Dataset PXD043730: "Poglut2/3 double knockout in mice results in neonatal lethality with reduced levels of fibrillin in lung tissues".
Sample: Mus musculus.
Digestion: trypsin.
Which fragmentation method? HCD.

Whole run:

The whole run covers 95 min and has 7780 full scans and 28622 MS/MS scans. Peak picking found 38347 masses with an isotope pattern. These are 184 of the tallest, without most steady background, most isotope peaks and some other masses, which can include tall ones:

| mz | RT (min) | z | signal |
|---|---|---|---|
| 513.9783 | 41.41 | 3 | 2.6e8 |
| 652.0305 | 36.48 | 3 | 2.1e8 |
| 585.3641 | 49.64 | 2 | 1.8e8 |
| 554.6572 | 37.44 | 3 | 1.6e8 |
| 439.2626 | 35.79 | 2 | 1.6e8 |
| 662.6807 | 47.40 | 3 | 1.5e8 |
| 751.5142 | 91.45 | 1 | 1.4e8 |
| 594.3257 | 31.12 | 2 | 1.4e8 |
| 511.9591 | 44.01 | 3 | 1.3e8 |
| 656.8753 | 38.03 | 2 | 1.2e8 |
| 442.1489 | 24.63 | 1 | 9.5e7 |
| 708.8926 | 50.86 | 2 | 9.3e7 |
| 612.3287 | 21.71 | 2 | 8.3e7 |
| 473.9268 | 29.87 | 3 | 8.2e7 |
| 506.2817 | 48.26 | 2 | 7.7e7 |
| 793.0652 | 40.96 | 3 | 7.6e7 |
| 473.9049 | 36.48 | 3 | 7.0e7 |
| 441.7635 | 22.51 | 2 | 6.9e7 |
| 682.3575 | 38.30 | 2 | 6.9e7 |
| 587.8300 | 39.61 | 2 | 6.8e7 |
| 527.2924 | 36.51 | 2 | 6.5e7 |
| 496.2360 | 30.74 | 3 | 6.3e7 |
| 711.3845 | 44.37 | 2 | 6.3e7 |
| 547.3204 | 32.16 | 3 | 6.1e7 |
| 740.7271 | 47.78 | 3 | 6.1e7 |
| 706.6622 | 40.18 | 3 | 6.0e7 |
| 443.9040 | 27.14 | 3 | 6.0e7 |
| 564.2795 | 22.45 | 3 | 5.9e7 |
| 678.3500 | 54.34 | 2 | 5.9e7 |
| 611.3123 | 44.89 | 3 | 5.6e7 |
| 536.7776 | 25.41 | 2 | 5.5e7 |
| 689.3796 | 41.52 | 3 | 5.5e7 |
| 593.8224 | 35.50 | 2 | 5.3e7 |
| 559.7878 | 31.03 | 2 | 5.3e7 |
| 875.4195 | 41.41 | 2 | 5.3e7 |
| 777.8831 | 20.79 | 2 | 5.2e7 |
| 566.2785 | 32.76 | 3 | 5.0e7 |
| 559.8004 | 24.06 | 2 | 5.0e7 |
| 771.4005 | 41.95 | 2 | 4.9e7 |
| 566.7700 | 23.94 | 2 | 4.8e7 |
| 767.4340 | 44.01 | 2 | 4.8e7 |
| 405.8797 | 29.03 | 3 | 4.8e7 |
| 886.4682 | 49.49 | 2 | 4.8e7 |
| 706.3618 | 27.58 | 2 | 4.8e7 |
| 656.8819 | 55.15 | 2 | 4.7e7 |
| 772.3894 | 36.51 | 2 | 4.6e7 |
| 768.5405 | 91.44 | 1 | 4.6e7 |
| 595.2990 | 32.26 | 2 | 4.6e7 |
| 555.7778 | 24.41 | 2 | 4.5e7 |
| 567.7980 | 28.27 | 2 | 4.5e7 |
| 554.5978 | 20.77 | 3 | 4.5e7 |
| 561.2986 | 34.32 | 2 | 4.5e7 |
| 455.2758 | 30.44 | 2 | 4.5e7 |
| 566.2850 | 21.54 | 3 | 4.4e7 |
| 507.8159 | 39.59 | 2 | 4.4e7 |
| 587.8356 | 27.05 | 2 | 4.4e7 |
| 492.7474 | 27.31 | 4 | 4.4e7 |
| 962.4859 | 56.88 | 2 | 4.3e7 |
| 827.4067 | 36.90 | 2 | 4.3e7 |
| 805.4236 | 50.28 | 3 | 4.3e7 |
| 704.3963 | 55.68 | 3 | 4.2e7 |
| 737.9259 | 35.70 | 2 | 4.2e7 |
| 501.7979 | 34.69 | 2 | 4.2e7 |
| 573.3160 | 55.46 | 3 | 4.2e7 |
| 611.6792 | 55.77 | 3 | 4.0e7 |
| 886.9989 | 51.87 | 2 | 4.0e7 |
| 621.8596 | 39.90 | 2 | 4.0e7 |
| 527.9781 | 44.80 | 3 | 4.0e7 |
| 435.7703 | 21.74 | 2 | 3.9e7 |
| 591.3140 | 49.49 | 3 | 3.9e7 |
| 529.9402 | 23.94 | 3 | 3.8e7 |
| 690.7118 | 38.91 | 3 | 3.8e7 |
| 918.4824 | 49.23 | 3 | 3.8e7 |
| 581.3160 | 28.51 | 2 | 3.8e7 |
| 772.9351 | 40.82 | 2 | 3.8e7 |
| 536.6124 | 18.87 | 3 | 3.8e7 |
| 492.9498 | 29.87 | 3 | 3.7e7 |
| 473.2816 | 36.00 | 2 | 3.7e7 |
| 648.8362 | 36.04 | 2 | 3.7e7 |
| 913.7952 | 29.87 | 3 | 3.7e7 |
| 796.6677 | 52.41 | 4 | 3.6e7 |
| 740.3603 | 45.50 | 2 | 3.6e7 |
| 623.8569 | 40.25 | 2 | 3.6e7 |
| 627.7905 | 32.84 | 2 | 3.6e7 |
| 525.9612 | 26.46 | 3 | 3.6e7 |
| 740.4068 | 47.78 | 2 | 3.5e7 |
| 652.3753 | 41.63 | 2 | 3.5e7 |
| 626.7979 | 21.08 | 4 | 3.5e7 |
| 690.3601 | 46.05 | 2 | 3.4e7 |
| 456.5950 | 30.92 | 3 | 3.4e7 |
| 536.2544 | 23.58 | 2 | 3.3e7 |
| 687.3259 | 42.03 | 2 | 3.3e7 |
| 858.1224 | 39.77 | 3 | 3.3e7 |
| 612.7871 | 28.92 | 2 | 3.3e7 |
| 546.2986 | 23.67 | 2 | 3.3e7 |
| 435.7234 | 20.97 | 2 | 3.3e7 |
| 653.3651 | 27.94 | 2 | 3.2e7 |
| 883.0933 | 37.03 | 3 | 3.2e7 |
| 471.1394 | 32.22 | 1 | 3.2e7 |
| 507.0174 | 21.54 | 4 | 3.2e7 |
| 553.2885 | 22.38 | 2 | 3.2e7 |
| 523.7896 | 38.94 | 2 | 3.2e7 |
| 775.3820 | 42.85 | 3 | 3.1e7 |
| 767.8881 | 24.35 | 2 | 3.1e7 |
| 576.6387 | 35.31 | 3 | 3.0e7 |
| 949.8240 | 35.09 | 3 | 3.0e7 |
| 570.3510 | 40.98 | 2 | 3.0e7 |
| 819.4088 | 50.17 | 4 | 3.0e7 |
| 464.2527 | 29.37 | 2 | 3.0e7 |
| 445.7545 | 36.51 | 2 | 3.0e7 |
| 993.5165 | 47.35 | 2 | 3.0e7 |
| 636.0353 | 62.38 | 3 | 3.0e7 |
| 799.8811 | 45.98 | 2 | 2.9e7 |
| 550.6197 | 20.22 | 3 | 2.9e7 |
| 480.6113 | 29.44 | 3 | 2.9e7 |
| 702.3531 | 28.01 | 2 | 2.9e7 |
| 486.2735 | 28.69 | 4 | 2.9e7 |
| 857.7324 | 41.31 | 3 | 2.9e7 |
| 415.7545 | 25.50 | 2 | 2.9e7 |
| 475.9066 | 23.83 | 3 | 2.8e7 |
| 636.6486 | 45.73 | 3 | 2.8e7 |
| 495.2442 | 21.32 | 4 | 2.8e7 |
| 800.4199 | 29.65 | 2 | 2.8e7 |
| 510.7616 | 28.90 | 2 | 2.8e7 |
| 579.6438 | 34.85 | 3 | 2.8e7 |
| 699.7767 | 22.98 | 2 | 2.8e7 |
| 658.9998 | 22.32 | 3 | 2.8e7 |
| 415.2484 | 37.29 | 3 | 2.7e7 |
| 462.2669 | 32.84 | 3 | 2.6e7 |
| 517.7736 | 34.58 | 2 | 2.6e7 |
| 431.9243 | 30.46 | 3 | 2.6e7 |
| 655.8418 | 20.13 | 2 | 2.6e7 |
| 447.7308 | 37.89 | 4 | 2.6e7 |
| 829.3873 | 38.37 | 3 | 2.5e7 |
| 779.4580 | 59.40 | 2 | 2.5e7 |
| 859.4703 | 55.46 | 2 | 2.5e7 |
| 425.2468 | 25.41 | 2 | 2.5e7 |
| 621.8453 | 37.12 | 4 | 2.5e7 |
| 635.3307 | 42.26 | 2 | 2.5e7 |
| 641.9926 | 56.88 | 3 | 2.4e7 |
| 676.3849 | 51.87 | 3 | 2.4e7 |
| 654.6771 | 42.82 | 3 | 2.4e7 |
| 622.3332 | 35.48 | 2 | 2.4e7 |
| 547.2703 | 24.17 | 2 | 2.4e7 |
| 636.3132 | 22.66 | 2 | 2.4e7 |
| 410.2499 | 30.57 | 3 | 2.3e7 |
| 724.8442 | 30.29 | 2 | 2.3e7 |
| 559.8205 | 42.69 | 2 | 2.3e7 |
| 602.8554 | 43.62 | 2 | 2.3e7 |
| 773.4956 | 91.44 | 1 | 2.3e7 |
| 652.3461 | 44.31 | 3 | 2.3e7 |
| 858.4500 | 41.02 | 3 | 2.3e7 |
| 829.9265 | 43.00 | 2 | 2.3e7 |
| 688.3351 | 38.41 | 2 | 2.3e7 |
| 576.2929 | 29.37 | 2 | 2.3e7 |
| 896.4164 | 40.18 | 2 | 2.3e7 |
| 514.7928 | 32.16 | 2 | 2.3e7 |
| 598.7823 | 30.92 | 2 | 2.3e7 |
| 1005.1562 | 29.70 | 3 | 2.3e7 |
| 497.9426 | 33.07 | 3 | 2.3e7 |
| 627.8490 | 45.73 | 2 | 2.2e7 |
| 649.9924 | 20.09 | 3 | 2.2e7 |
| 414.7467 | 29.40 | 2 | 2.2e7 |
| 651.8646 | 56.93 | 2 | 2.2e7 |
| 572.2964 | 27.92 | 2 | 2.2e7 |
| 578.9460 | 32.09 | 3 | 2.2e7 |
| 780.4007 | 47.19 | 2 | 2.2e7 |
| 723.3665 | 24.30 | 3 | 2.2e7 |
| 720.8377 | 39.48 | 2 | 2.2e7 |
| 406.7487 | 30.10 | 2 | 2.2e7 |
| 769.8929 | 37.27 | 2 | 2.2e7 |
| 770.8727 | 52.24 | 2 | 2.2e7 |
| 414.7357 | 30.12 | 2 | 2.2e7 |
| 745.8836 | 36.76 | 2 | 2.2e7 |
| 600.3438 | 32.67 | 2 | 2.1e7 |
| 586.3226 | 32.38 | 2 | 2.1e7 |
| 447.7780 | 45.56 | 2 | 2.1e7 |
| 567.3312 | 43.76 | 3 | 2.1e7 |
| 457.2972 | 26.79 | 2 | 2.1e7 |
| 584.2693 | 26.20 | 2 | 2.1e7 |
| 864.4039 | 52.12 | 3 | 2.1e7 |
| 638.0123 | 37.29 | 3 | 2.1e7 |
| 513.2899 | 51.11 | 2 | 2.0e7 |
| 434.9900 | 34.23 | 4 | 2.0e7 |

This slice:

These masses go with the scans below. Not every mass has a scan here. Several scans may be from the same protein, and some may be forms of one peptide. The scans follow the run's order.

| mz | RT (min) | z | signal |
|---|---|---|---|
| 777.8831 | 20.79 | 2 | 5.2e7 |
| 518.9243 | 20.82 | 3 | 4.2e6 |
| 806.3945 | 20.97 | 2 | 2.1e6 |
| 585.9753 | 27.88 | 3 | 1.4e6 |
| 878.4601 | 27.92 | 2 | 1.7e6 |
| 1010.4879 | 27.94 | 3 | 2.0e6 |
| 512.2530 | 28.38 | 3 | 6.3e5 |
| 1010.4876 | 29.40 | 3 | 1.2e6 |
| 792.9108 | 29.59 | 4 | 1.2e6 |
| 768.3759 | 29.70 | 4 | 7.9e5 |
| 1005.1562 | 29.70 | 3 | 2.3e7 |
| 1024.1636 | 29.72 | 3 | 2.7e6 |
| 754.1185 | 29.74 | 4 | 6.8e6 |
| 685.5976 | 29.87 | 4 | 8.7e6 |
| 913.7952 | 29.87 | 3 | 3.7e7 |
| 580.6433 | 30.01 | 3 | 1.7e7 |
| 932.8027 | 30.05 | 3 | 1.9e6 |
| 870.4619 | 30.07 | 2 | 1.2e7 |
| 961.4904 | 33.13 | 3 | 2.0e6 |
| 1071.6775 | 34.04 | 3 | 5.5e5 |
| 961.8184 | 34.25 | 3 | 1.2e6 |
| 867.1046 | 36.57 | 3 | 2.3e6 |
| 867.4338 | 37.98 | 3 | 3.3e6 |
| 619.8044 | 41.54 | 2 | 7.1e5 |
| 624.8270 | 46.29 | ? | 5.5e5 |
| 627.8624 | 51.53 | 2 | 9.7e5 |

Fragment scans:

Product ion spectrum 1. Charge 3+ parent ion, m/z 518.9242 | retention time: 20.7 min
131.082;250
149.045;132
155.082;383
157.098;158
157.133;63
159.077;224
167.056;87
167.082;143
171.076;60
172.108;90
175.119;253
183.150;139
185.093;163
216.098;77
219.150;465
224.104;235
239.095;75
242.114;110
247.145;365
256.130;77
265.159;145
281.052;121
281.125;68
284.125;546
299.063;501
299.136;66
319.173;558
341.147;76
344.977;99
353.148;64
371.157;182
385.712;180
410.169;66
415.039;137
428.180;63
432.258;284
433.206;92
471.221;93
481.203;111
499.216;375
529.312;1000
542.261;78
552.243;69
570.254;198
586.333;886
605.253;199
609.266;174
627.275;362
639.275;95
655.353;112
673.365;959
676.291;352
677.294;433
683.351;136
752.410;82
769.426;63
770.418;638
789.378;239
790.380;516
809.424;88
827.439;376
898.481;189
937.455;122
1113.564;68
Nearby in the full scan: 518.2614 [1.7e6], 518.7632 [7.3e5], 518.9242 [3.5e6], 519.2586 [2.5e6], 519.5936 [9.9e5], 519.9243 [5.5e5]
Peak identities:
y1 175.119
y3 319.173
y4 432.258
y5 529.312
y5++ 265.159
y6 586.333
y7 673.365
y8 770.418
y8++ 385.712
y9 827.439
y10 898.481
y13 1113.564
b2 159.077
b3 256.130
y7-H2O 655.353
y8-H2O 752.410
y9-H2O 809.424
b8-H2O 639.275
a2 131.082
internal PG 155.082
internal PS-CO 157.098
internal PS-H2O 167.082
internal PS 185.093
internal SGA 216.098
internal GPS-H2O 224.104
internal GPS 242.114
internal PGE 284.125
internal GPSG 299.136
internal PGES 371.157
internal PGESG 428.180
internal PGESGA 499.216
Top candidate: GTPGESGAAGPSGPIGSR
Estimated confidence: high

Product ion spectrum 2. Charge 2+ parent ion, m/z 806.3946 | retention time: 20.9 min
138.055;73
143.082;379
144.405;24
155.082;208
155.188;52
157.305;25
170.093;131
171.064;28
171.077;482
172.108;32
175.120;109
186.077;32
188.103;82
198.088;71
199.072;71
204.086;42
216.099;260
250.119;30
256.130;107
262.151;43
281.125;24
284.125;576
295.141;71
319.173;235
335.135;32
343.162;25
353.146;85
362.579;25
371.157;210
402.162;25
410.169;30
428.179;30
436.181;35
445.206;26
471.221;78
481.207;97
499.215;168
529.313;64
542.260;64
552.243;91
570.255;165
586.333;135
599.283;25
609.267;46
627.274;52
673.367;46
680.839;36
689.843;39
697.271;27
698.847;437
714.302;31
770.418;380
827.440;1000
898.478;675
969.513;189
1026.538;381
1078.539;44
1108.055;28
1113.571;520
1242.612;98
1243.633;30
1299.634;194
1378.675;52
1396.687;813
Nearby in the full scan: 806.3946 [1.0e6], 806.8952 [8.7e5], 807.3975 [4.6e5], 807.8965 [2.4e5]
Compared with scan 1, this peptide measures about 57.02 Da heavier. Recurring here: that scan's y3, y5, y6, y7, y8, y9, y10 and y13. Moved by the same mass: scan 1's b2 to 216.099.
Peak identities:
y1 175.120
y2 262.151
y3 319.173
y5 529.313
y6 586.333
y7 673.367
y8 770.418
y9 827.440
y10 898.478
y11 969.513
y12 1026.538
y13 1113.571
y14 1242.612
y15 1299.634
y16 1396.687
y16++ 698.847
b2 216.099
b5 499.215
b8 714.302
y16-H2O 1378.675
y16-H2O++ 689.843
b2-H2O 198.088
b3-H2O 295.141
b5-H2O 481.207
a2 188.103
a5 471.221
internal AA 143.082
internal PG 155.082
internal TPG 256.130
internal PGE 284.125
internal PGES 371.157
internal PGESG 428.179
Top candidate: [Carbamidomethyl]-GTPGESGAAGPSGPIGSR
Estimated confidence: medium

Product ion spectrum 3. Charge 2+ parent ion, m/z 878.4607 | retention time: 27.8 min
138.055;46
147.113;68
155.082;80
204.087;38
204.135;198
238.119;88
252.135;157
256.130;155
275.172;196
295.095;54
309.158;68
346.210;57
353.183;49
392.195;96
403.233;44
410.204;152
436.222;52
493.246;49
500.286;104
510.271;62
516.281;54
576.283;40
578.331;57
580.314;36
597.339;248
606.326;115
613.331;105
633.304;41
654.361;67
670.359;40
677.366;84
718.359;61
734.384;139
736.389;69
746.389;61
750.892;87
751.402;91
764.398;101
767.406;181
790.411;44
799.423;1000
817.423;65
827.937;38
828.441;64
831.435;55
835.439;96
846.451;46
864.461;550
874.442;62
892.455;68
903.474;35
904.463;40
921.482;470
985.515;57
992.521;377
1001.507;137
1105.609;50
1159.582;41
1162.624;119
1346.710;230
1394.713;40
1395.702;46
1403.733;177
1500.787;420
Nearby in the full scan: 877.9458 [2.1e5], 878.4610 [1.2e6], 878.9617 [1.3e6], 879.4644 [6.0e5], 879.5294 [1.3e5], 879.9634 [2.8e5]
Peak identities:
y1 147.113
y2 204.135
y3 275.172
y4 346.210
y5 403.233
y6 500.286
y7 597.339
y8 654.361
y9 767.406
y10 864.461
y11 921.482
y12 992.521
y13 1105.609
y14 1162.624
y16 1346.710
y17 1403.733
y18 1500.787
y18++ 750.892
y19++ 799.423
y20++ 827.937
b3 256.130
b4 353.183
b5 410.204
b9 764.398
b10 835.439
b11 892.455
b14 1159.582
y7-NH3 580.314
y11-NH3 904.463
y19-H2O++ 790.411
b3-H2O 238.119
b5-H2O 392.195
b7-H2O 576.283
b8-H2O 633.304
b9-H2O 746.389
b10-H2O 817.423
b11-H2O 874.442
internal GP 155.082
internal GPP 252.135
internal GPPG 309.158
internal PPGPS 436.222
internal PPGPSG 493.246
y20++ M+1 828.441
Top candidate: TGPPGPSGIAGPP[Oxidation]GPPGAAGK
Estimated confidence: medium

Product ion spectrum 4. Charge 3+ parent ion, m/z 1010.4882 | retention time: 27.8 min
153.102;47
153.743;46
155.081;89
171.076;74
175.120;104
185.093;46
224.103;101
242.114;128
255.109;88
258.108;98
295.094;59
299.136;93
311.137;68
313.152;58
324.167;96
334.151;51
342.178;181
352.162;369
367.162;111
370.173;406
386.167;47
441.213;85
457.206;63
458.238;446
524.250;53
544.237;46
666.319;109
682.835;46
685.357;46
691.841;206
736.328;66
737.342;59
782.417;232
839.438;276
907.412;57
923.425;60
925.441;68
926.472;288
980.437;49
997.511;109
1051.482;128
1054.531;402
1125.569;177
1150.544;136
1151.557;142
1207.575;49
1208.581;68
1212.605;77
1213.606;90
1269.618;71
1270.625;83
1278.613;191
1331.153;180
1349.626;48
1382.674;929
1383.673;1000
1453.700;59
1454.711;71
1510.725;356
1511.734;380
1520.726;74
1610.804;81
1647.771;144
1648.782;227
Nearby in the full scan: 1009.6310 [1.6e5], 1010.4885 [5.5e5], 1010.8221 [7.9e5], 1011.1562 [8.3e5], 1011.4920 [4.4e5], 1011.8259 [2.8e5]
Peak identities:
y1 175.120
y4 458.238
y7 685.357
y8 782.417
y9 839.438
y10 926.472
y11 997.511
y12 1054.531
y13 1125.569
y14 1212.605
y15 1269.618
y16 1382.674
y16++ 691.841
y17 1453.700
y18 1510.725
b2 155.081
b3 242.114
b4 299.136
b5 370.173
b7 524.250
b9 736.328
b16 1349.626
b20 1647.771
y4-NH3 441.213
y16-H2O++ 682.835
b3-H2O 224.103
b5-H2O 352.162
a5 342.178
internal P[Oxidation]G 171.076
internal PS 185.093
internal GEA 258.108
internal PSGA 313.152
internal PGPD 367.162
internal P[Oxidation]GSAG 386.167
internal P[Oxidation]GSAGA 457.206
y14 M+1 1213.606
y15 M+1 1270.625
y16 M+1 1383.673
y17 M+1 1454.711
y18 M+1 1511.734
b20 M+1 1648.782
Top candidate: GPSGAPGPDGNKGEAGAVGAP[Oxidation]GSAGASGPGGLPGER
Estimated confidence: fairly high

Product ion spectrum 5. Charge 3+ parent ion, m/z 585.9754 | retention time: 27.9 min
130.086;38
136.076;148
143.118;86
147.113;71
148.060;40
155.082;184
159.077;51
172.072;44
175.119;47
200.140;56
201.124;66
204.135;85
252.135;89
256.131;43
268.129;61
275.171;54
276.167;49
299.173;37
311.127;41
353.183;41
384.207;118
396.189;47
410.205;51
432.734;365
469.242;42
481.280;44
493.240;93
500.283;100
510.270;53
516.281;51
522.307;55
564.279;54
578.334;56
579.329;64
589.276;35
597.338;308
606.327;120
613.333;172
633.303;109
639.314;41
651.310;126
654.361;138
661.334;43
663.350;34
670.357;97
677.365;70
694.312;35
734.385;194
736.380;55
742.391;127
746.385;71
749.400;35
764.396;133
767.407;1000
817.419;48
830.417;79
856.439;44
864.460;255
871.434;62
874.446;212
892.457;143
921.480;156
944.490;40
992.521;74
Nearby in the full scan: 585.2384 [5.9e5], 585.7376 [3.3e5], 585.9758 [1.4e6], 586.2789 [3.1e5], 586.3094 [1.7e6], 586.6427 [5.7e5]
Peak identities:
y1 147.113
y2 204.135
y3 275.171
y6 500.283
y7 597.338
y7++ 299.173
y8 654.361
y9 767.407
y9++ 384.207
y10 864.460
y10++ 432.734
y11 921.480
y12 992.521
b2 159.077
b3 256.131
b4 353.183
b5 410.205
b8 651.310
b9 764.396
b11 892.457
y1-NH3 130.086
y18-NH3++ 742.391
b8-H2O 633.303
b9-H2O 746.385
b10-H2O 817.419
b11-H2O 874.446
internal GP 155.082
internal GPP 252.135
internal GPP[Oxidation] 268.129
internal PGPSG 396.189
internal PPGPSG 493.240
Top candidate: TGPPGPSGIAGPP[Oxidation]GPPGAAGK
Estimated confidence: medium

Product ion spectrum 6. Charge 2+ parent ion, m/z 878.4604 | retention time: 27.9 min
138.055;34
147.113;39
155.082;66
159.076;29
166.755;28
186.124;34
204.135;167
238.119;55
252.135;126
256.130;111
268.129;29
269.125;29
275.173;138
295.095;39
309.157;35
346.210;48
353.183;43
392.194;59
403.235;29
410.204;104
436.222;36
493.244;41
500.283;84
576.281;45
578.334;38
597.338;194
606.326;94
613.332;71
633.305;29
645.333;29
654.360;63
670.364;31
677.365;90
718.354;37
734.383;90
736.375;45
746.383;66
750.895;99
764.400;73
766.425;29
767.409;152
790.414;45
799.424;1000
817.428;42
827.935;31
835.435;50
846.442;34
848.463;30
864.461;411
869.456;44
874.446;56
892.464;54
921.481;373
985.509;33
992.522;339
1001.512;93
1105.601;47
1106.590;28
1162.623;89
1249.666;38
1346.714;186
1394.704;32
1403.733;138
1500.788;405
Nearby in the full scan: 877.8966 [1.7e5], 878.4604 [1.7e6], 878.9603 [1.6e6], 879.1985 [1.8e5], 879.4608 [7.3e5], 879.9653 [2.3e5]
Peak identities:
y1 147.113
y2 204.135
y3 275.173
y4 346.210
y5 403.235
y6 500.283
y7 597.338
y8 654.360
y9 767.409
y10 864.461
y11 921.481
y12 992.522
y13 1105.601
y14 1162.623
y15 1249.666
y16 1346.714
y17 1403.733
y18 1500.788
y18++ 750.895
y19++ 799.424
y20++ 827.935
b2 159.076
b3 256.130
b4 353.183
b5 410.204
b9 764.400
b10 835.435
b11 892.464
y2-H2O 186.124
y19-H2O++ 790.414
b3-H2O 238.119
b5-H2O 392.194
b7-H2O 576.281
b8-H2O 633.305
b9-H2O 746.383
b10-H2O 817.428
b11-H2O 874.446
prec-H2O++ 869.456
internal GP 155.082
internal GPP 252.135
internal GPP[Oxidation] 268.129
internal GPPG 309.157
internal PPGPS 436.222
internal PPGPSG 493.244
Top candidate: TGPPGPSGIAGPP[Oxidation]GPPGAAGK
Estimated confidence: medium

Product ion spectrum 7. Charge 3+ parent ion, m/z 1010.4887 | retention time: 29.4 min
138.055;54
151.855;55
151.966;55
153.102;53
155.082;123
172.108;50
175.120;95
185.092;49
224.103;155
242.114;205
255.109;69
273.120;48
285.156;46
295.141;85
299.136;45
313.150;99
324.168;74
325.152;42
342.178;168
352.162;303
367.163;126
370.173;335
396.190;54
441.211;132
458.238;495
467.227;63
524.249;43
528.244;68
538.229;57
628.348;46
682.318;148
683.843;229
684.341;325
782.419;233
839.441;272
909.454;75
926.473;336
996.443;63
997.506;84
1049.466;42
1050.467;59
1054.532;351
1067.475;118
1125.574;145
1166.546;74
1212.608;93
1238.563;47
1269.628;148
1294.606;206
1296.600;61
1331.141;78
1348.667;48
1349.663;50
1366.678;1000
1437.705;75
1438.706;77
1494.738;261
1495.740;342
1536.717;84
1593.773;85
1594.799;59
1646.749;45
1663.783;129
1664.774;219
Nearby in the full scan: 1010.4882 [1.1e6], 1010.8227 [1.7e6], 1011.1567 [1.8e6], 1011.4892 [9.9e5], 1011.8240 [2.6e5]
Peak identities:
y1 175.120
y4 458.238
y6 628.348
y8 782.419
y9 839.441
y10 926.473
y11 997.506
y12 1054.532
y13 1125.574
y14 1212.608
y15 1269.628
y16 1366.678
y16++ 683.843
y17 1437.705
y18 1494.738
b2 155.082
b3 242.114
b4 299.136
b5 370.173
b6 467.227
b7 524.249
b20 1663.783
y4-NH3 441.211
y10-NH3 909.454
y16-H2O 1348.667
y16-NH3 1349.663
b3-H2O 224.103
b5-H2O 352.162
b20-NH3 1646.749
a5 342.178
internal PS 185.092
internal GSAG 273.120
internal GAVG 285.156
internal PSGA 313.150
internal P[Oxidation]DGNK 528.244
y16++ M+1 684.341
y17 M+1 1438.706
y18 M+1 1495.740
b20 M+1 1664.774
Top candidate: GPSGAPGP[Oxidation]DGNKGEAGAVGAPGSAGASGPGGLPGER
Estimated confidence: very low
Other contenders: GPSGAP[Oxidation]GPDGNKGEAGAVGAPGSAGASGPGGLPGER [very low]

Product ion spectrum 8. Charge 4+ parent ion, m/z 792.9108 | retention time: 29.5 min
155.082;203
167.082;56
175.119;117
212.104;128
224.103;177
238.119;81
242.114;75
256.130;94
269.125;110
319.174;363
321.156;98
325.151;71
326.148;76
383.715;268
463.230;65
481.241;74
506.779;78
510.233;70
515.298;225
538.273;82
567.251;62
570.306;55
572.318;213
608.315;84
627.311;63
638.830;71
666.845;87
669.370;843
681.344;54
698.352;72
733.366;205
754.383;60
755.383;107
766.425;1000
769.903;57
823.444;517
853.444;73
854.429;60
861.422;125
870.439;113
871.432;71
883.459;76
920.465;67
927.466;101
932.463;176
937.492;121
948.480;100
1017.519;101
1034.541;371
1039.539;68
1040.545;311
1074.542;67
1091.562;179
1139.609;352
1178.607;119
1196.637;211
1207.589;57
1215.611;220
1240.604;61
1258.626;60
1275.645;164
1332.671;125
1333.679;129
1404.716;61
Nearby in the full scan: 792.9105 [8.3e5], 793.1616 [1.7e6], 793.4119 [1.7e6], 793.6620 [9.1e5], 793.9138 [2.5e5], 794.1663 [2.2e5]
Peak identities:
y1 175.119
y3 319.174
y5 515.298
y6 572.318
y7 669.370
y8 766.425
y8++ 383.715
y9 823.444
y10 937.492
y11 1034.541
y12 1091.562
y13 1178.607
y14 1275.645
y15 1332.671
y15++ 666.845
y28++ 1207.589
b9 870.439
b10 927.466
b11 1040.545
b12 1139.609
b12++ 570.306
b13 1196.637
b17++ 769.903
b20++ 883.459
b24++ 1039.539
y10-NH3 920.465
y11-NH3 1017.519
y12-NH3 1074.542
y14-NH3 1258.626
y32-NH3++ 1404.716
b14-NH3++ 638.830
internal GP 155.082
internal PN 212.104
internal GPS-H2O 224.103
internal GPT-H2O 238.119
internal GPS 242.114
internal GPT 256.130
internal GPN 269.125
internal GPNG 326.148
internal PNGPP 463.230
internal PSGPNG 510.233
y15 M+1 1333.679
Top candidate: GTKGPKGEN[Deamidated]GIVGPTGSVGAAGPSGPNGPPGPVGSR
Estimated confidence: medium

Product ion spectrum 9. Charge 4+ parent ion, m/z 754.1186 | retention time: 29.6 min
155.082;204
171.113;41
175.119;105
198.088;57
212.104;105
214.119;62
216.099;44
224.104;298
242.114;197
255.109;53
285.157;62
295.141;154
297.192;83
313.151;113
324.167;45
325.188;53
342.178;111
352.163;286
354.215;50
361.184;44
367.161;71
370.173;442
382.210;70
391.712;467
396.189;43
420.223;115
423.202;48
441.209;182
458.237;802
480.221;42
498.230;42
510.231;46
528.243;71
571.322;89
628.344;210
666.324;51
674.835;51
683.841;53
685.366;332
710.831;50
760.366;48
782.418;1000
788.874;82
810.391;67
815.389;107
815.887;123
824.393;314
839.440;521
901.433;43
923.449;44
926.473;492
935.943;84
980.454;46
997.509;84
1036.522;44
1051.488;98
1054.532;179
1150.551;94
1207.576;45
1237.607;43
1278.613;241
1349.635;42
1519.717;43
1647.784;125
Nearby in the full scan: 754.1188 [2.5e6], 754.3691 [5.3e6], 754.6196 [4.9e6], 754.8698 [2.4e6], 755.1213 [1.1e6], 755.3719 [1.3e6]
Against scan 4, the neutral mass is about 16.00 Da lighter. The peaks in common include that scan's y1, y4, y7, y8, y9, y10, y11 and y12. Moved by the same mass, divided by the ion's charge: scan 4's y16++ to 683.841.
Peak identities:
y1 175.119
y3 361.184
y4 458.237
y5 571.322
y6 628.344
y7 685.366
y8 782.418
y8++ 391.712
y9 839.440
y9++ 420.223
y10 926.473
y11 997.509
y12 1054.532
y16++ 683.841
b2 155.082
b3 242.114
b5 370.173
b17++ 710.831
b18 1519.717
b18++ 760.366
b19++ 788.874
b20 1647.784
b20++ 824.393
b22++ 901.433
b32++ 1278.613
y4-NH3 441.209
y12-H2O 1036.522
y16-H2O++ 674.835
b3-H2O 224.104
b5-H2O 352.163
b20-H2O++ 815.389
b23-H2O++ 935.943
a3 214.119
a5 342.178
internal AV 171.113
internal SGA-H2O 198.088
internal GPG 212.104
internal SGA 216.099
internal GAVG 285.157
internal PSGA 313.151
internal VGAP 325.188
internal PGPD 367.161
b20-H2O++ M+1 815.887
Top candidate: GPSGAPGPDGNKGEAGAVGAPGSAGASGPGGLPGER
Estimated confidence: fairly high

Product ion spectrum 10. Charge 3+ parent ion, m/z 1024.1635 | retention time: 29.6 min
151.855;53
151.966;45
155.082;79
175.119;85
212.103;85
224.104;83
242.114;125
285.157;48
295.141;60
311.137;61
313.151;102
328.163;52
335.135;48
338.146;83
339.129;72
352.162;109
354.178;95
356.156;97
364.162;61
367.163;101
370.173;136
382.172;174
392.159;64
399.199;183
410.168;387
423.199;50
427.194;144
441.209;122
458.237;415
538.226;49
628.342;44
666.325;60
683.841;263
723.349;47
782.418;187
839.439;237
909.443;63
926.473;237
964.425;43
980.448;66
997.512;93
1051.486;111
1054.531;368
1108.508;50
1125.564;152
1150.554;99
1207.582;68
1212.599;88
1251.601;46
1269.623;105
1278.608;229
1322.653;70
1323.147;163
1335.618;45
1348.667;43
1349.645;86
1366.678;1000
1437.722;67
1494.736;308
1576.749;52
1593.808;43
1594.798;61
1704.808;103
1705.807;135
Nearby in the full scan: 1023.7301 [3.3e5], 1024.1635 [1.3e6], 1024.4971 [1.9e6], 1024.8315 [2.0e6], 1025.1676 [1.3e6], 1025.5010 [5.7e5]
Peak identities:
y1 175.119
y4 458.237
y6 628.342
y8 782.418
y9 839.439
y10 926.473
y11 997.512
y12 1054.531
y13 1125.564
y14 1212.599
y15 1269.623
y16 1366.678
y16++ 683.841
y17 1437.722
y18 1494.736
y19 1593.808
y31++ 1322.653
b2 212.103
b4 356.156
b5 427.194
b11 964.425
b18 1576.749
b20 1704.808
y4-NH3 441.209
y10-NH3 909.443
y15-H2O 1251.601
y16-H2O 1348.667
y16-NH3 1349.645
b4-H2O 338.146
a4 328.163
a5 399.199
internal PG 155.082
internal PSG-H2O 224.104
internal PSG 242.114
internal GAVG 285.157
internal PSGA 313.151
internal PGPD 367.163
internal PGSAG 370.173
internal PGPDGN 538.226
y31++ M+1 1323.147
b20 M+1 1705.807
Top candidate: [Carbamidomethyl]-GPSGAPGPDGNKGEAGAVGAPGSAGASGPGGLPGER
Estimated confidence: low

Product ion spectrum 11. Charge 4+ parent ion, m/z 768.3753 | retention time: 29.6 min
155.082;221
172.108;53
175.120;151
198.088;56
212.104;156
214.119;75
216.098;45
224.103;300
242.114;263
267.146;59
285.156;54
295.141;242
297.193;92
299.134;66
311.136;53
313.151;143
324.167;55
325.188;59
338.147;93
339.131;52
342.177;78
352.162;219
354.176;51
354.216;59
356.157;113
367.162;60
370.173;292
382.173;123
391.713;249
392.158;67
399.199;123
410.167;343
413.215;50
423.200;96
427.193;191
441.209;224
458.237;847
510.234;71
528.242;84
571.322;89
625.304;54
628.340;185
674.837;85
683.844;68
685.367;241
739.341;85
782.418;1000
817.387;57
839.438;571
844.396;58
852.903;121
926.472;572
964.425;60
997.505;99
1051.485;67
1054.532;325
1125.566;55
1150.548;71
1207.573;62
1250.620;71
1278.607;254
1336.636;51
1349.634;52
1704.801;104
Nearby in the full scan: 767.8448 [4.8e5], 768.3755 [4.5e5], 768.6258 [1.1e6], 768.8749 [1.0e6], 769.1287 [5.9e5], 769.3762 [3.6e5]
Peak identities:
y1 175.120
y4 458.237
y5 571.322
y6 628.340
y7 685.367
y8 782.418
y8++ 391.713
y9 839.438
y10 926.472
y11 997.505
y12 1054.532
y13 1125.566
y16++ 683.844
b2 212.104
b3 299.134
b4 356.157
b5 427.193
b11 964.425
b17++ 739.341
b19++ 817.387
b20 1704.801
b20++ 852.903
y4-NH3 441.209
y16-H2O++ 674.837
b4-H2O 338.147
b20-NH3++ 844.396
a5 399.199
internal PG 155.082
internal SGA-H2O 198.088
internal SGA 216.098
internal PSG-H2O 224.103
internal PSG 242.114
internal GAVG 285.156
internal PSGA 313.151
internal VGAP 325.188
internal PGPD 367.162
internal PGSAG 370.173
Top candidate: [Carbamidomethyl]-GPSGAPGPDGNKGEAGAVGAPGSAGASGPGGLPGER
Estimated confidence: very low
Other contenders: GPSGAPGPDGNK[Carbamidomethyl]GEAGAVGAPGSAGASGPGGLPGER [very low]

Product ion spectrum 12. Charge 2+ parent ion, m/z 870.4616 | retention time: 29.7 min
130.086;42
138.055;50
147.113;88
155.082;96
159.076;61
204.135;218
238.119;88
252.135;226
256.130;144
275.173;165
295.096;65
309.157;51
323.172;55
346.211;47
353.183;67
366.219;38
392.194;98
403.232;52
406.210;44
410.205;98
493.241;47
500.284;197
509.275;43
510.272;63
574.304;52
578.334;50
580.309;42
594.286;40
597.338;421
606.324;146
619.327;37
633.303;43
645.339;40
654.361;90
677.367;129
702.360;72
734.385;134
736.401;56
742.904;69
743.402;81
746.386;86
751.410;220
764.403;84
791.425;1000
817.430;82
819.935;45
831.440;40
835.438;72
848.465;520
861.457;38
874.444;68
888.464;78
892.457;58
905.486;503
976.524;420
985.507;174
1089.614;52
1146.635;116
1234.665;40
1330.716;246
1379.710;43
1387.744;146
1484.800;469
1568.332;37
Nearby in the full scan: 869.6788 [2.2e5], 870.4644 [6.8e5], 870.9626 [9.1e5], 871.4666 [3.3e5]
Peak identities:
y1 147.113
y2 204.135
y3 275.173
y4 346.211
y5 403.232
y6 500.284
y7 597.338
y8 654.361
y9 751.410
y10 848.465
y11 905.486
y12 976.524
y13 1089.614
y14 1146.635
y16 1330.716
y17 1387.744
y18 1484.800
y18++ 742.904
y19++ 791.425
y20++ 819.935
b2 159.076
b3 256.130
b4 353.183
b5 410.205
b7 594.286
b9 764.403
b10 835.438
b11 892.457
y1-NH3 130.086
y7-NH3 580.309
y9-NH3 734.385
y10-NH3 831.440
y11-NH3 888.464
b3-H2O 238.119
b5-H2O 392.194
b8-H2O 633.303
b9-H2O 746.386
b10-H2O 817.430
b11-H2O 874.444
a9 736.401
prec-H2O++ 861.457
internal GP 155.082
internal GPP 252.135
internal GPPG 309.157
internal AGPP 323.172
internal PGPPG 406.210
internal PPGPSG 493.241
internal PGPSGI 509.275
y18++ M+1 743.402
Top candidate: TGPPGPSGIAGPPGPPGAAGK
Estimated confidence: high

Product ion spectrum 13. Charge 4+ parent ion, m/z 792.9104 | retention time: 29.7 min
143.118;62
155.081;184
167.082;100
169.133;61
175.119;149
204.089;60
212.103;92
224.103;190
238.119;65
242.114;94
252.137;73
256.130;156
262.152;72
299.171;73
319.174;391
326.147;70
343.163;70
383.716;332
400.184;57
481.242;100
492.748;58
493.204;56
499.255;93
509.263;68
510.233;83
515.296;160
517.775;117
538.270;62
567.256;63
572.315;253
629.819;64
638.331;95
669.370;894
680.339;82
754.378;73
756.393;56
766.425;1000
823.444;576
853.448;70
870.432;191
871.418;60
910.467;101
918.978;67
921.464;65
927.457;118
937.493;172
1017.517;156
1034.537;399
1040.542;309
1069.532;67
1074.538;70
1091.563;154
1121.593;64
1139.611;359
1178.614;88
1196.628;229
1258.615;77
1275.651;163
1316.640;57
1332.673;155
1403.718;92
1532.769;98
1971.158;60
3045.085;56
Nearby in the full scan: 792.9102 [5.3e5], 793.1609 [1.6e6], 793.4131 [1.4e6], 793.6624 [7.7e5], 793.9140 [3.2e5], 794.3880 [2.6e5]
Peak identities: -
Top candidate: none found

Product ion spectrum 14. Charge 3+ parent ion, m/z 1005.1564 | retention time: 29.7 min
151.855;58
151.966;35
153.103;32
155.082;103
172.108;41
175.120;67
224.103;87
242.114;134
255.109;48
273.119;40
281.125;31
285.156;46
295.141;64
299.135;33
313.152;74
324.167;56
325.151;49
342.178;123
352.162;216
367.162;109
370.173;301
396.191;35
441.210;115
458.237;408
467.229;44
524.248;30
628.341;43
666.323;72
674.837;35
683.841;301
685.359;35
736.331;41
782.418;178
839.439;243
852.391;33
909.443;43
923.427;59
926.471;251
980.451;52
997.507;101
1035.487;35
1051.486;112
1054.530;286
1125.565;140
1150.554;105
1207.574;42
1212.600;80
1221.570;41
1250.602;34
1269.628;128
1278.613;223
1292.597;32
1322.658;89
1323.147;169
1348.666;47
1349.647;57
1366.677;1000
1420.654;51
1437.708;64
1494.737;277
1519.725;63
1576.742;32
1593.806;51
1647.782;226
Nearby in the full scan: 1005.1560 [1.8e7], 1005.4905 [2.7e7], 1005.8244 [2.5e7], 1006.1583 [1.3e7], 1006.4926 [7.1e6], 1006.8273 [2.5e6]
Same neutral mass as scan 9, at another charge and at about the same time. The peaks in common include scan 9's y6, y7, y8, y9, y10, y11, y12 and y16++.
Peak identities:
y1 175.120
y4 458.237
y6 628.341
y7 685.359
y8 782.418
y9 839.439
y10 926.471
y11 997.507
y12 1054.530
y13 1125.565
y14 1212.600
y15 1269.628
y16 1366.677
y16++ 683.841
y17 1437.708
y18 1494.737
y19 1593.806
y31++ 1322.658
b2 155.082
b3 242.114
b4 299.135
b5 370.173
b6 467.229
b7 524.248
b9 736.331
b12 1035.487
b15 1292.597
b17 1420.654
b18 1519.725
b19 1576.742
b20 1647.782
b32++ 1278.613
y4-NH3 441.210
y10-NH3 909.443
y16-H2O 1348.666
y16-NH3 1349.647
y16-H2O++ 674.837
b3-H2O 224.103
b4-H2O 281.125
b5-H2O 352.162
a5 342.178
internal GSAG 273.119
internal GAVG 285.156
internal PSGA 313.152
internal PGPD 367.162
Top candidate: GPSGAPGPDGNKGEAGAVGAPGSAGASGPGGLPGER
Estimated confidence: high

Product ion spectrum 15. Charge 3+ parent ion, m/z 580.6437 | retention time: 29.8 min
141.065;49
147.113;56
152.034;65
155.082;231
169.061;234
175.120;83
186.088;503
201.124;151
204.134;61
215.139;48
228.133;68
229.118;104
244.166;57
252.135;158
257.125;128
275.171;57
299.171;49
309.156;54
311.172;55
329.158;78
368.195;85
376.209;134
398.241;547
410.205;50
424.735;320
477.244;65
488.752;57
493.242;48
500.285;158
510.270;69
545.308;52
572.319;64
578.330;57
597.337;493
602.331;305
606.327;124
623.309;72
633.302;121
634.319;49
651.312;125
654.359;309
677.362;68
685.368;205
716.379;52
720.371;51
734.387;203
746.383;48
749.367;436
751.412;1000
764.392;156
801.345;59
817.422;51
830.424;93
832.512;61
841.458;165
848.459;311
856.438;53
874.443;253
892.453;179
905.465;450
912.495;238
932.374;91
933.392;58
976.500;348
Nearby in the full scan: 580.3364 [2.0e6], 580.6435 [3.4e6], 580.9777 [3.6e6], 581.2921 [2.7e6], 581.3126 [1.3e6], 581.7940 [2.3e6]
Same neutral mass as scan 12, in a different charge state and at about the same time. The peaks in common include scan 12's y1, y2, y3, y6, y7, y8, y9 and y10.
Peak identities:
y1 147.113
y2 204.134
y3 275.171
y6 500.285
y7 597.337
y7++ 299.171
y8 654.359
y9 751.412
y9++ 376.209
y10 848.459
y10++ 424.735
y13++ 545.308
b5 410.205
b8 651.312
b9 764.392
b11 892.453
y9-NH3 734.387
y17-H2O++ 685.368
b2-H2O 141.065
b8-H2O 633.302
b9-H2O 746.383
b10-H2O 817.422
b11-H2O 874.443
a3 228.133
internal GP 155.082
internal GPP 252.135
internal GPPG 309.156
internal PGPPGA 477.244
internal PPGPSG 493.242
Top candidate: TGPPGPSGIAGPPGPPGAAGK
Estimated confidence: high
Apparently also in the isolation window: GQAGVM[Oxidation]GFPGPK [z=2] - b2 186.088, y2 244.166, b3 257.125, y4 398.241, y6 602.331, y7 749.367

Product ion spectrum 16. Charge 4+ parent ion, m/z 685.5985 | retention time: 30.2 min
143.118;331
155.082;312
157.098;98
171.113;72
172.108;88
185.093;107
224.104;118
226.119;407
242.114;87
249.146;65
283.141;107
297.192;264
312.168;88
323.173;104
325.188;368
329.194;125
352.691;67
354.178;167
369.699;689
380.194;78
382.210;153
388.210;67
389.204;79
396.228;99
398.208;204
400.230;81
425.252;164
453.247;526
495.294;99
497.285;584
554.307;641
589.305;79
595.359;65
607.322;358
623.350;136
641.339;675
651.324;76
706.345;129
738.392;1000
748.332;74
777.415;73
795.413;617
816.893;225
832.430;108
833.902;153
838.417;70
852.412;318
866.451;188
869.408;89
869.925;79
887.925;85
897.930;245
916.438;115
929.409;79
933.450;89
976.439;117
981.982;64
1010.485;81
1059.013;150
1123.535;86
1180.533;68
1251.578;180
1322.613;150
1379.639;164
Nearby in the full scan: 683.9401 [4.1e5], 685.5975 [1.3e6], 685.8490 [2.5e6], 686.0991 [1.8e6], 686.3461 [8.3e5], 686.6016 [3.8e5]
Peak identities:
y3 329.194
y4 400.230
y5 497.285
y5++ 249.146
y6 554.307
y7 641.339
y8 738.392
y8++ 369.699
y9 795.413
y9++ 398.208
y10 866.451
y19++ 833.902
y21++ 897.930
y22++ 933.450
y23++ 981.982
y24++ 1010.485
y25++ 1059.013
y25+++ 706.345
b2 171.113
b4 325.188
b5 396.228
b6 495.294
b8 623.350
y3-NH3 312.168
y9-H2O++ 389.204
a2 143.118
a4 297.192
a8 595.359
internal PG 155.082
internal VG 157.098
internal PS 185.093
internal GPS-H2O 224.104
internal PGA 226.119
internal GPS 242.114
internal GAPG 283.141
internal APGP 323.173
internal PGPAG 380.194
internal PGAVG 382.210
internal PGAVGA 453.247
Top candidate: GIPGAVGAPGPAGASGDRGEAGAAGPSGPAGPR
Estimated confidence: high

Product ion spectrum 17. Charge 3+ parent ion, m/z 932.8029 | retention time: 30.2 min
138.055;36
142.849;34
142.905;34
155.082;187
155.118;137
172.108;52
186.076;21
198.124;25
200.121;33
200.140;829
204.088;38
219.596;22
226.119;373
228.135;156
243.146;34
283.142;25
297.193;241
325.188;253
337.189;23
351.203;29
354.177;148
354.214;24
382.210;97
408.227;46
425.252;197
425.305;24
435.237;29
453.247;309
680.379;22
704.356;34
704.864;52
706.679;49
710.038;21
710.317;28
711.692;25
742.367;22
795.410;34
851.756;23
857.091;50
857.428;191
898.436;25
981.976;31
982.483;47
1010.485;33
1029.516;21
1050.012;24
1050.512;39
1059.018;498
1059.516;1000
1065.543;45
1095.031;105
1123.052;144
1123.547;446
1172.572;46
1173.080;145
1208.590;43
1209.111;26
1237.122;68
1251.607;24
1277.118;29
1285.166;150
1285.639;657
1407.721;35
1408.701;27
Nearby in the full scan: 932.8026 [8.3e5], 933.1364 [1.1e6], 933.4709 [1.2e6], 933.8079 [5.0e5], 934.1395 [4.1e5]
Peak identities:
y9 795.410
y13 1065.543
y15 1251.607
y16 1407.721
y16++ 704.356
y23++ 981.976
y24++ 1010.485
y25++ 1059.018
y27++ 1123.052
y28++ 1172.572
y31+++ 857.091
b2 228.135
b3 325.188
b4 382.210
b5 453.247
b8 680.379
y25-H2O++ 1050.012
y25-NH3++ 1050.512
b5-H2O 435.237
b20-H2O++ 857.428
a2 200.140
a3 297.193
a4 354.214
a5 425.252
internal PG 155.082
internal PGA 226.119
internal GAPG 283.142
y16++ M+1 704.864
y23++ M+1 982.483
y25++ M+1 1059.516
Top candidate: [Carbamidomethyl]-GIPGAVGAPGPAGASGDRGEAGAAGPSGPAGPR
Estimated confidence: low

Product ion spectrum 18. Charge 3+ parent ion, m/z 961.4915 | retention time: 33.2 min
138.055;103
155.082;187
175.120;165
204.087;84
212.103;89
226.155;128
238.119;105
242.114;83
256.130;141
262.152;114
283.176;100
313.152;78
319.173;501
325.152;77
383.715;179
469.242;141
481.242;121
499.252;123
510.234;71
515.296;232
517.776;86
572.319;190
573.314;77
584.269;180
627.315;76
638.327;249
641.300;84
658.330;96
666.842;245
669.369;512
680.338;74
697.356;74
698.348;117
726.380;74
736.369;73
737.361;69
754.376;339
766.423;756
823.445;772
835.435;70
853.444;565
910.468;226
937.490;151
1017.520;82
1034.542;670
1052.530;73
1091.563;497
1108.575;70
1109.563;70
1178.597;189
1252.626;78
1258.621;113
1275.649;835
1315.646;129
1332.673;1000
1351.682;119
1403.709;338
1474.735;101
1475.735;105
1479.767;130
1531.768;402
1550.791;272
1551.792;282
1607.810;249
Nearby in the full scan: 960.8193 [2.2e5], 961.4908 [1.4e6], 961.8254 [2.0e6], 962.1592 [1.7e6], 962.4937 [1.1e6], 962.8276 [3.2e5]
Peak identities:
y1 175.120
y2 262.152
y3 319.173
y5 515.296
y6 572.319
y7 669.369
y8 766.423
y8++ 383.715
y9 823.445
y10 937.490
y11 1034.542
y11++ 517.776
y12 1091.563
y13 1178.597
y14 1275.649
y14++ 638.327
y15 1332.673
y15++ 666.842
y16 1403.709
y17 1474.735
y18 1531.768
b2 155.082
b3 283.176
b5 469.242
b6 584.269
b8 754.376
b9 853.444
b10 910.468
b12 1108.575
b14 1252.626
b15 1351.682
b18 1550.791
b19 1607.810
y11-NH3 1017.520
y14-NH3 1258.621
y15-NH3 1315.646
y15-NH3++ 658.330
b8-H2O 736.369
b9-H2O 835.435
a8 726.380
internal PN 212.103
internal PK 226.155
internal GPT-H2O 238.119
internal GPS 242.114
internal GPT 256.130
internal GPTG 313.152
internal PTGSVG 499.252
internal PSGPNG 510.234
y17 M+1 1475.735
b18 M+1 1551.792
Top candidate: GPKGEN[Deamidated]GIVGPTGSVGAAGPSGPNGPPGPVGSR
Estimated confidence: high

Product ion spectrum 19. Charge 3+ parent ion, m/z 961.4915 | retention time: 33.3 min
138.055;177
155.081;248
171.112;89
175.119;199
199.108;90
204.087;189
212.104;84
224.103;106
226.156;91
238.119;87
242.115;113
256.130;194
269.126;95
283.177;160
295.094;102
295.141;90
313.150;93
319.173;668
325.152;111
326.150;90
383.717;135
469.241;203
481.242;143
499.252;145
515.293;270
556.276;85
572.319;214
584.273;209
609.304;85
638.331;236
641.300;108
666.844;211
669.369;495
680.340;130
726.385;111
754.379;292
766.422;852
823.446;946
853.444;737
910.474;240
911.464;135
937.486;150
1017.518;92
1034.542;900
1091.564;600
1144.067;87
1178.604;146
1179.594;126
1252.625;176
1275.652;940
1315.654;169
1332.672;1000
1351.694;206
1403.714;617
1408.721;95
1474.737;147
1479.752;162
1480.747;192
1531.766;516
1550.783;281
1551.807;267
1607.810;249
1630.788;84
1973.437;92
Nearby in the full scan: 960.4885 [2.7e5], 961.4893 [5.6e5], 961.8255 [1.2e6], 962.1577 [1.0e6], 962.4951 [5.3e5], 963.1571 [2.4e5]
Same precursor as scan 18 and at about the same time. The peaks in common include that scan's y13, y14, y14++, y15, y15++, y16, y17 and y18.
Peak identities:
y1 175.119
y3 319.173
y5 515.293
y6 572.319
y7 669.369
y8 766.422
y8++ 383.717
y9 823.446
y10 937.486
y11 1034.542
y12 1091.564
y13 1178.604
y14 1275.652
y14++ 638.331
y15 1332.672
y15++ 666.844
y16 1403.714
y17 1474.737
y18 1531.766
b2 155.081
b3 283.177
b5 469.241
b6 584.273
b7 641.300
b8 754.379
b9 853.444
b10 910.474
b14 1252.625
b15 1351.694
b16 1408.721
b17 1479.752
b18 1550.783
b19 1607.810
y11-NH3 1017.518
y15-NH3 1315.654
a6 556.276
a8 726.385
internal GI 171.112
internal PT 199.108
internal PN 212.104
internal GPS-H2O 224.103
internal PK 226.156
internal GPT-H2O 238.119
internal GPS 242.115
internal GPT 256.130
internal GPN 269.126
internal GPTG 313.150
internal GPNG 326.150
internal PTGSVG 499.252
b17 M+1 1480.747
Top candidate: GPKGEN[Deamidated]GIVGPTGSVGAAGPSGPNGPPGPVGSR
Estimated confidence: high

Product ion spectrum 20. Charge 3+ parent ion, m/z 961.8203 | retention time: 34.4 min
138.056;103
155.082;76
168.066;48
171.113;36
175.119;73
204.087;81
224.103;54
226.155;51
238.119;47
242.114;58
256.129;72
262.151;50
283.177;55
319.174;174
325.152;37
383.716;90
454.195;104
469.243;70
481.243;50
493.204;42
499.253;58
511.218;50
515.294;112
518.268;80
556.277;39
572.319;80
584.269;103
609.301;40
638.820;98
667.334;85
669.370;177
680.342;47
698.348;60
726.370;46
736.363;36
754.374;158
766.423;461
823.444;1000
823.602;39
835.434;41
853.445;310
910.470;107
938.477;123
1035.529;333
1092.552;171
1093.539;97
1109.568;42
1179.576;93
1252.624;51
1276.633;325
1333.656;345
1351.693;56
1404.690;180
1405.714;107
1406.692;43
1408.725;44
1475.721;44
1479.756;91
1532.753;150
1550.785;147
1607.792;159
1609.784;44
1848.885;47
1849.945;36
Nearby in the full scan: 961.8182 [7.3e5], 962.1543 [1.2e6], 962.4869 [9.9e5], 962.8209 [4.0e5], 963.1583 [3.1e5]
Peak identities:
y1 175.119
y2 262.151
y3 319.174
y5 515.294
y6 572.319
y7 669.370
y8 766.423
y8++ 383.716
y9 823.444
y10 938.477
y11 1035.529
y11++ 518.268
y12 1092.552
y13 1179.576
y14 1276.633
y14++ 638.820
y15 1333.656
y15++ 667.334
y16 1404.690
y17 1475.721
y18 1532.753
b2 155.082
b3 283.177
b5 469.243
b8-NH3 736.363
b9-NH3 835.434
internal GI 171.113
internal GPS-H2O 224.103
internal PK 226.155
internal GPT-H2O 238.119
internal GPS 242.114
internal GPT 256.129
internal PSGPN[Deamidated] 454.195
internal PTGSVG 499.253
internal PSGPN[Deamidated]G 511.218
Top candidate: GPKGENGIVGPTGSVGAAGPSGPN[Deamidated]GPPGPVGSR picked at isotope +1
Estimated confidence: fairly high

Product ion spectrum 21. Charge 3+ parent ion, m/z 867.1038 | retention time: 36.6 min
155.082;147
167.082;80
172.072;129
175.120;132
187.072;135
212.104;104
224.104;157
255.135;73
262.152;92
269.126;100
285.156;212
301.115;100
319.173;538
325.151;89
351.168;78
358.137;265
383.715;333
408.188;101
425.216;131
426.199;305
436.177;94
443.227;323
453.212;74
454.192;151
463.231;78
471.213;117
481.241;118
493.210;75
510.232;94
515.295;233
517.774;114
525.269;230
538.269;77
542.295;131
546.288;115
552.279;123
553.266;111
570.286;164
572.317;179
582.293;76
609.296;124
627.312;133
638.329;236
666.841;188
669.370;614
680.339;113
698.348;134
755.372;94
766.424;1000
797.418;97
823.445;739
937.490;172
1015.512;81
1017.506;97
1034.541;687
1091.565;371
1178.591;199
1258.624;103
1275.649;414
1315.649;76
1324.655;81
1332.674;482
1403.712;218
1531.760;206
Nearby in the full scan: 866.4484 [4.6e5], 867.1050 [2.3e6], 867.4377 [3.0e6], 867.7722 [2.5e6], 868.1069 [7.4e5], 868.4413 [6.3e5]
Relative to scan 18, the neutral mass is about 283.16 Da lighter. Shared peaks include that scan's y12, y13, y14, y14++, y15, y15++, y16 and y18. Moved by the same mass: that scan's b6 to 301.115 (b3 here), b9 to 570.286 (b6 here), b10 to 627.312 (b7 here), b19 to 1324.655 (b16 here).
Peak identities:
y1 175.120
y2 262.152
y3 319.173
y5 515.295
y6 572.317
y7 669.370
y8 766.424
y8++ 383.715
y9 823.445
y10 937.490
y11 1034.541
y11++ 517.774
y12 1091.565
y12++ 546.288
y13 1178.591
y14 1275.649
y14++ 638.329
y15 1332.674
y15++ 666.841
y16 1403.712
y18 1531.760
y24++ 1015.512
b2 187.072
b3 301.115
b4 358.137
b6 570.286
b7 627.312
b16 1324.655
y11-NH3 1017.506
y14-NH3 1258.624
y15-NH3 1315.649
b5-H2O 453.212
b5-NH3 454.192
b6-H2O 552.279
b6-NH3 553.266
b7-H2O 609.296
a6 542.295
internal GP 155.082
internal NG 172.072
internal PN 212.104
internal GPN 269.126
internal NGI 285.156
internal PNGPP 463.231
internal PSGPNG 510.232
Top candidate: GENGIVGPTGSVGAAGPSGPNGPPGPVGSR
Estimated confidence: high

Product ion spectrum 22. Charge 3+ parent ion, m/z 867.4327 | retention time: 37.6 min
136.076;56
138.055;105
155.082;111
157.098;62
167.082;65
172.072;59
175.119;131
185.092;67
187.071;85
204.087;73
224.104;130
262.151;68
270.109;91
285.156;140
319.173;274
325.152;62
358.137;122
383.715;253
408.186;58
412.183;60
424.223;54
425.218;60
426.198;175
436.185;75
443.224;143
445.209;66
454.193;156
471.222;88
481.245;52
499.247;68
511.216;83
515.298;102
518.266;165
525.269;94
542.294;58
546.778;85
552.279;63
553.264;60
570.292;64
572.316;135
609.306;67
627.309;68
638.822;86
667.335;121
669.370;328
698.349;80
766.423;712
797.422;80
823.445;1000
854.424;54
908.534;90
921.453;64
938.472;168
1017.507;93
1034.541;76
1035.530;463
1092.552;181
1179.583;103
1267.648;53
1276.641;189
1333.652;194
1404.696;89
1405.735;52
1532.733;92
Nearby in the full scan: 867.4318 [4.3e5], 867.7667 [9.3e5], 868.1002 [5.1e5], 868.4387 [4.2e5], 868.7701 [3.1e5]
Compared with scan 21, the neutral mass is about 0.99 Da heavier. Recurring here: scan 21's y2, y3, y5, y6, y7, y8, y8++ and y9. Shifted by that mass, divided by the ion's charge: scan 21's y10 to 938.472, y11 to 1035.530, y11++ to 518.266, y12 to 1092.552, y12++ to 546.778.
Peak identities:
y1 175.119
y2 262.151
y3 319.173
y5 515.298
y6 572.316
y7 669.370
y8 766.423
y8++ 383.715
y9 823.445
y10 938.472
y11 1035.530
y11++ 518.266
y12 1092.552
y12++ 546.778
y13 1179.583
y14 1276.641
y14++ 638.822
y15 1333.652
y15++ 667.335
y16 1404.696
y18 1532.733
b2 187.071
b4 358.137
b5 471.222
b6 570.292
b7 627.309
b15 1267.648
y10-NH3 921.453
y11-H2O 1017.507
b5-NH3 454.193
b6-H2O 552.279
b6-NH3 553.264
b7-H2O 609.306
a5 443.224
a6 542.294
internal GP 155.082
internal VG 157.098
internal PS-H2O 167.082
internal NG 172.072
internal PS 185.092
internal GPN[Deamidated] 270.109
internal NGI 285.156
internal PSGPN[Deamidated]G 511.216
Top candidate: GENGIVGPTGSVGAAGPSGPN[Deamidated]GPPGPVGSR
Estimated confidence: high

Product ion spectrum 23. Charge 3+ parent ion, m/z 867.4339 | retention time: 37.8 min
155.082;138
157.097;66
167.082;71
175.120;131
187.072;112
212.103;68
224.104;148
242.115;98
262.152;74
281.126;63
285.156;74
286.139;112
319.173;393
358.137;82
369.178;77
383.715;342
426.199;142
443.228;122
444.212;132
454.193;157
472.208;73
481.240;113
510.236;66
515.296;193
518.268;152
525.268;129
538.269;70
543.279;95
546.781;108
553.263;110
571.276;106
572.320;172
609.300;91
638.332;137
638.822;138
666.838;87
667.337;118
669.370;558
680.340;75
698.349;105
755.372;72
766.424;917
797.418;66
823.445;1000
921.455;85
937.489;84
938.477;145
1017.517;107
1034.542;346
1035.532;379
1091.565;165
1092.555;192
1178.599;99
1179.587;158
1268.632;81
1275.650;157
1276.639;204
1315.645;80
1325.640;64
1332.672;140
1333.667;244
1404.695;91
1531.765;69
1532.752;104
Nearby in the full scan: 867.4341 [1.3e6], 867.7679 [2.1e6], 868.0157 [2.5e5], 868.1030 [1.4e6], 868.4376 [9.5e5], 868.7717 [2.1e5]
Same precursor as scan 22 and at about the same time. A modification may sit on another residue here, which would move the fragments between the two sites. Shared peaks include that scan's y2, y3, y5, y6, y7, y8, y8++ and y9.
Peak identities:
y1 175.120
y2 262.152
y3 319.173
y5 515.296
y6 572.320
y7 669.370
y8 766.424
y8++ 383.715
y9 823.445
y10 937.489
y11 1034.542
y12 1091.565
y13 1178.599
y14 1275.650
y14++ 638.332
y15 1332.672
y15++ 666.838
y18 1531.765
y22++ 938.477
b2 187.072
b5 472.208
b6 571.276
b16 1325.640
y11-NH3 1017.517
y15-NH3 1315.645
b5-H2O 454.193
b6-H2O 553.263
a5 444.212
a6 543.279
internal GP 155.082
internal VG 157.097
internal PN 212.103
internal GPS-H2O 224.104
internal GPS 242.115
internal N[Deamidated]GI 286.139
internal PSGPNG 510.236
y15++ M+1 667.337
Top candidate: GEN[Deamidated]GIVGPTGSVGAAGPSGPNGPPGPVGSR
Estimated confidence: medium

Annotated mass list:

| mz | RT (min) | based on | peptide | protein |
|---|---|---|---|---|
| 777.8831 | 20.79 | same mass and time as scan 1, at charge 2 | GTPGESGAAGPSGPIGSR | Col1a2 |
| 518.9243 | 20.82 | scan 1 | GTPGESGAAGPSGPIGSR | Col1a2 |
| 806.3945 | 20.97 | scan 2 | [Carbamidomethyl]-GTPGESGAAGPSGPIGSR (uncertain) | Col1a2, if the peptide is right |
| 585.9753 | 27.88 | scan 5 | TGPPGPSGIAGPP[Oxidation]GPPGAAGK (uncertain) | Col1a2, if the peptide is right |
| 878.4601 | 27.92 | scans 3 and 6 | TGPPGPSGIAGPP[Oxidation]GPPGAAGK (uncertain) | Col1a2, if the peptide is right |
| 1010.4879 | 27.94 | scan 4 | GPSGAPGPDGNKGEAGAVGAP[Oxidation]GSAGASGPGGLPGER | Col1a2 |
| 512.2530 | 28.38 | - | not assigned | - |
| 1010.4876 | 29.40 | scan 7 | GPSGAPGP[Oxidation]DGNKGEAGAVGAPGSAGASGPGGLPGER (only a guess) | Col1a2, if the peptide is right |
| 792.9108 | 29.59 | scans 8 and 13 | GTKGPKGEN[Deamidated]GIVGPTGSVGAAGPSGPNGPPGPVGSR (uncertain) | Col1a2, if the peptide is right |
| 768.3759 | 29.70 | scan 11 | [Carbamidomethyl]-GPSGAPGPDGNKGEAGAVGAPGSAGASGPGGLPGER (only a guess) | Col1a2, if the peptide is right |
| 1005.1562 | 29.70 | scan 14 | GPSGAPGPDGNKGEAGAVGAPGSAGASGPGGLPGER | Col1a2 |
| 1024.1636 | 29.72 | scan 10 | [Carbamidomethyl]-GPSGAPGPDGNKGEAGAVGAPGSAGASGPGGLPGER (only a guess) | Col1a2, if the peptide is right |
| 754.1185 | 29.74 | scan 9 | GPSGAPGPDGNKGEAGAVGAPGSAGASGPGGLPGER | Col1a2 |
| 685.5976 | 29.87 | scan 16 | GIPGAVGAPGPAGASGDRGEAGAAGPSGPAGPR | Col1a2 |
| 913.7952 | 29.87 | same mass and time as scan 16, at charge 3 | GIPGAVGAPGPAGASGDRGEAGAAGPSGPAGPR | Col1a2 |
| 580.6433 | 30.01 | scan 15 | TGPPGPSGIAGPPGPPGAAGK | Col1a2 |
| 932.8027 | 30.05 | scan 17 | [Carbamidomethyl]-GIPGAVGAPGPAGASGDRGEAGAAGPSGPAGPR (only a guess) | Col1a2, if the peptide is right |
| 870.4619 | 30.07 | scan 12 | TGPPGPSGIAGPPGPPGAAGK | Col1a2 |
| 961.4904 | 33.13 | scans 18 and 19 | GPKGEN[Deamidated]GIVGPTGSVGAAGPSGPNGPPGPVGSR | Col1a2 |
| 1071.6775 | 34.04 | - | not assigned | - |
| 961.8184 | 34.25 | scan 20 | GPKGENGIVGPTGSVGAAGPSGPN[Deamidated]GPPGPVGSR picked at isotope +1 | Col1a2 |
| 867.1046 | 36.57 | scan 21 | GENGIVGPTGSVGAAGPSGPNGPPGPVGSR | Col1a2 |
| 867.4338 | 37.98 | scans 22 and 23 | GENGIVGPTGSVGAAGPSGPN[Deamidated]GPPGPVGSR | Col1a2 |
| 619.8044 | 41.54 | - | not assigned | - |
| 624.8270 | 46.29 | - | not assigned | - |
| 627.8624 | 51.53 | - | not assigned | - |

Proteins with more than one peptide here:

- Scans 1, 4, 9, 12, 14, 15, 16, 18, 19, 20, 21 and 22: 6 peptides of Collagen alpha-2(I) chain (Col1a2, Q01149). These scans cover residues 598-651, 682-714, 751-783 and 801-821 of its 1372 residues. Scans 2, 3, 5, 6, 7, 8, 10, 11, 17 and 23 may belong here too.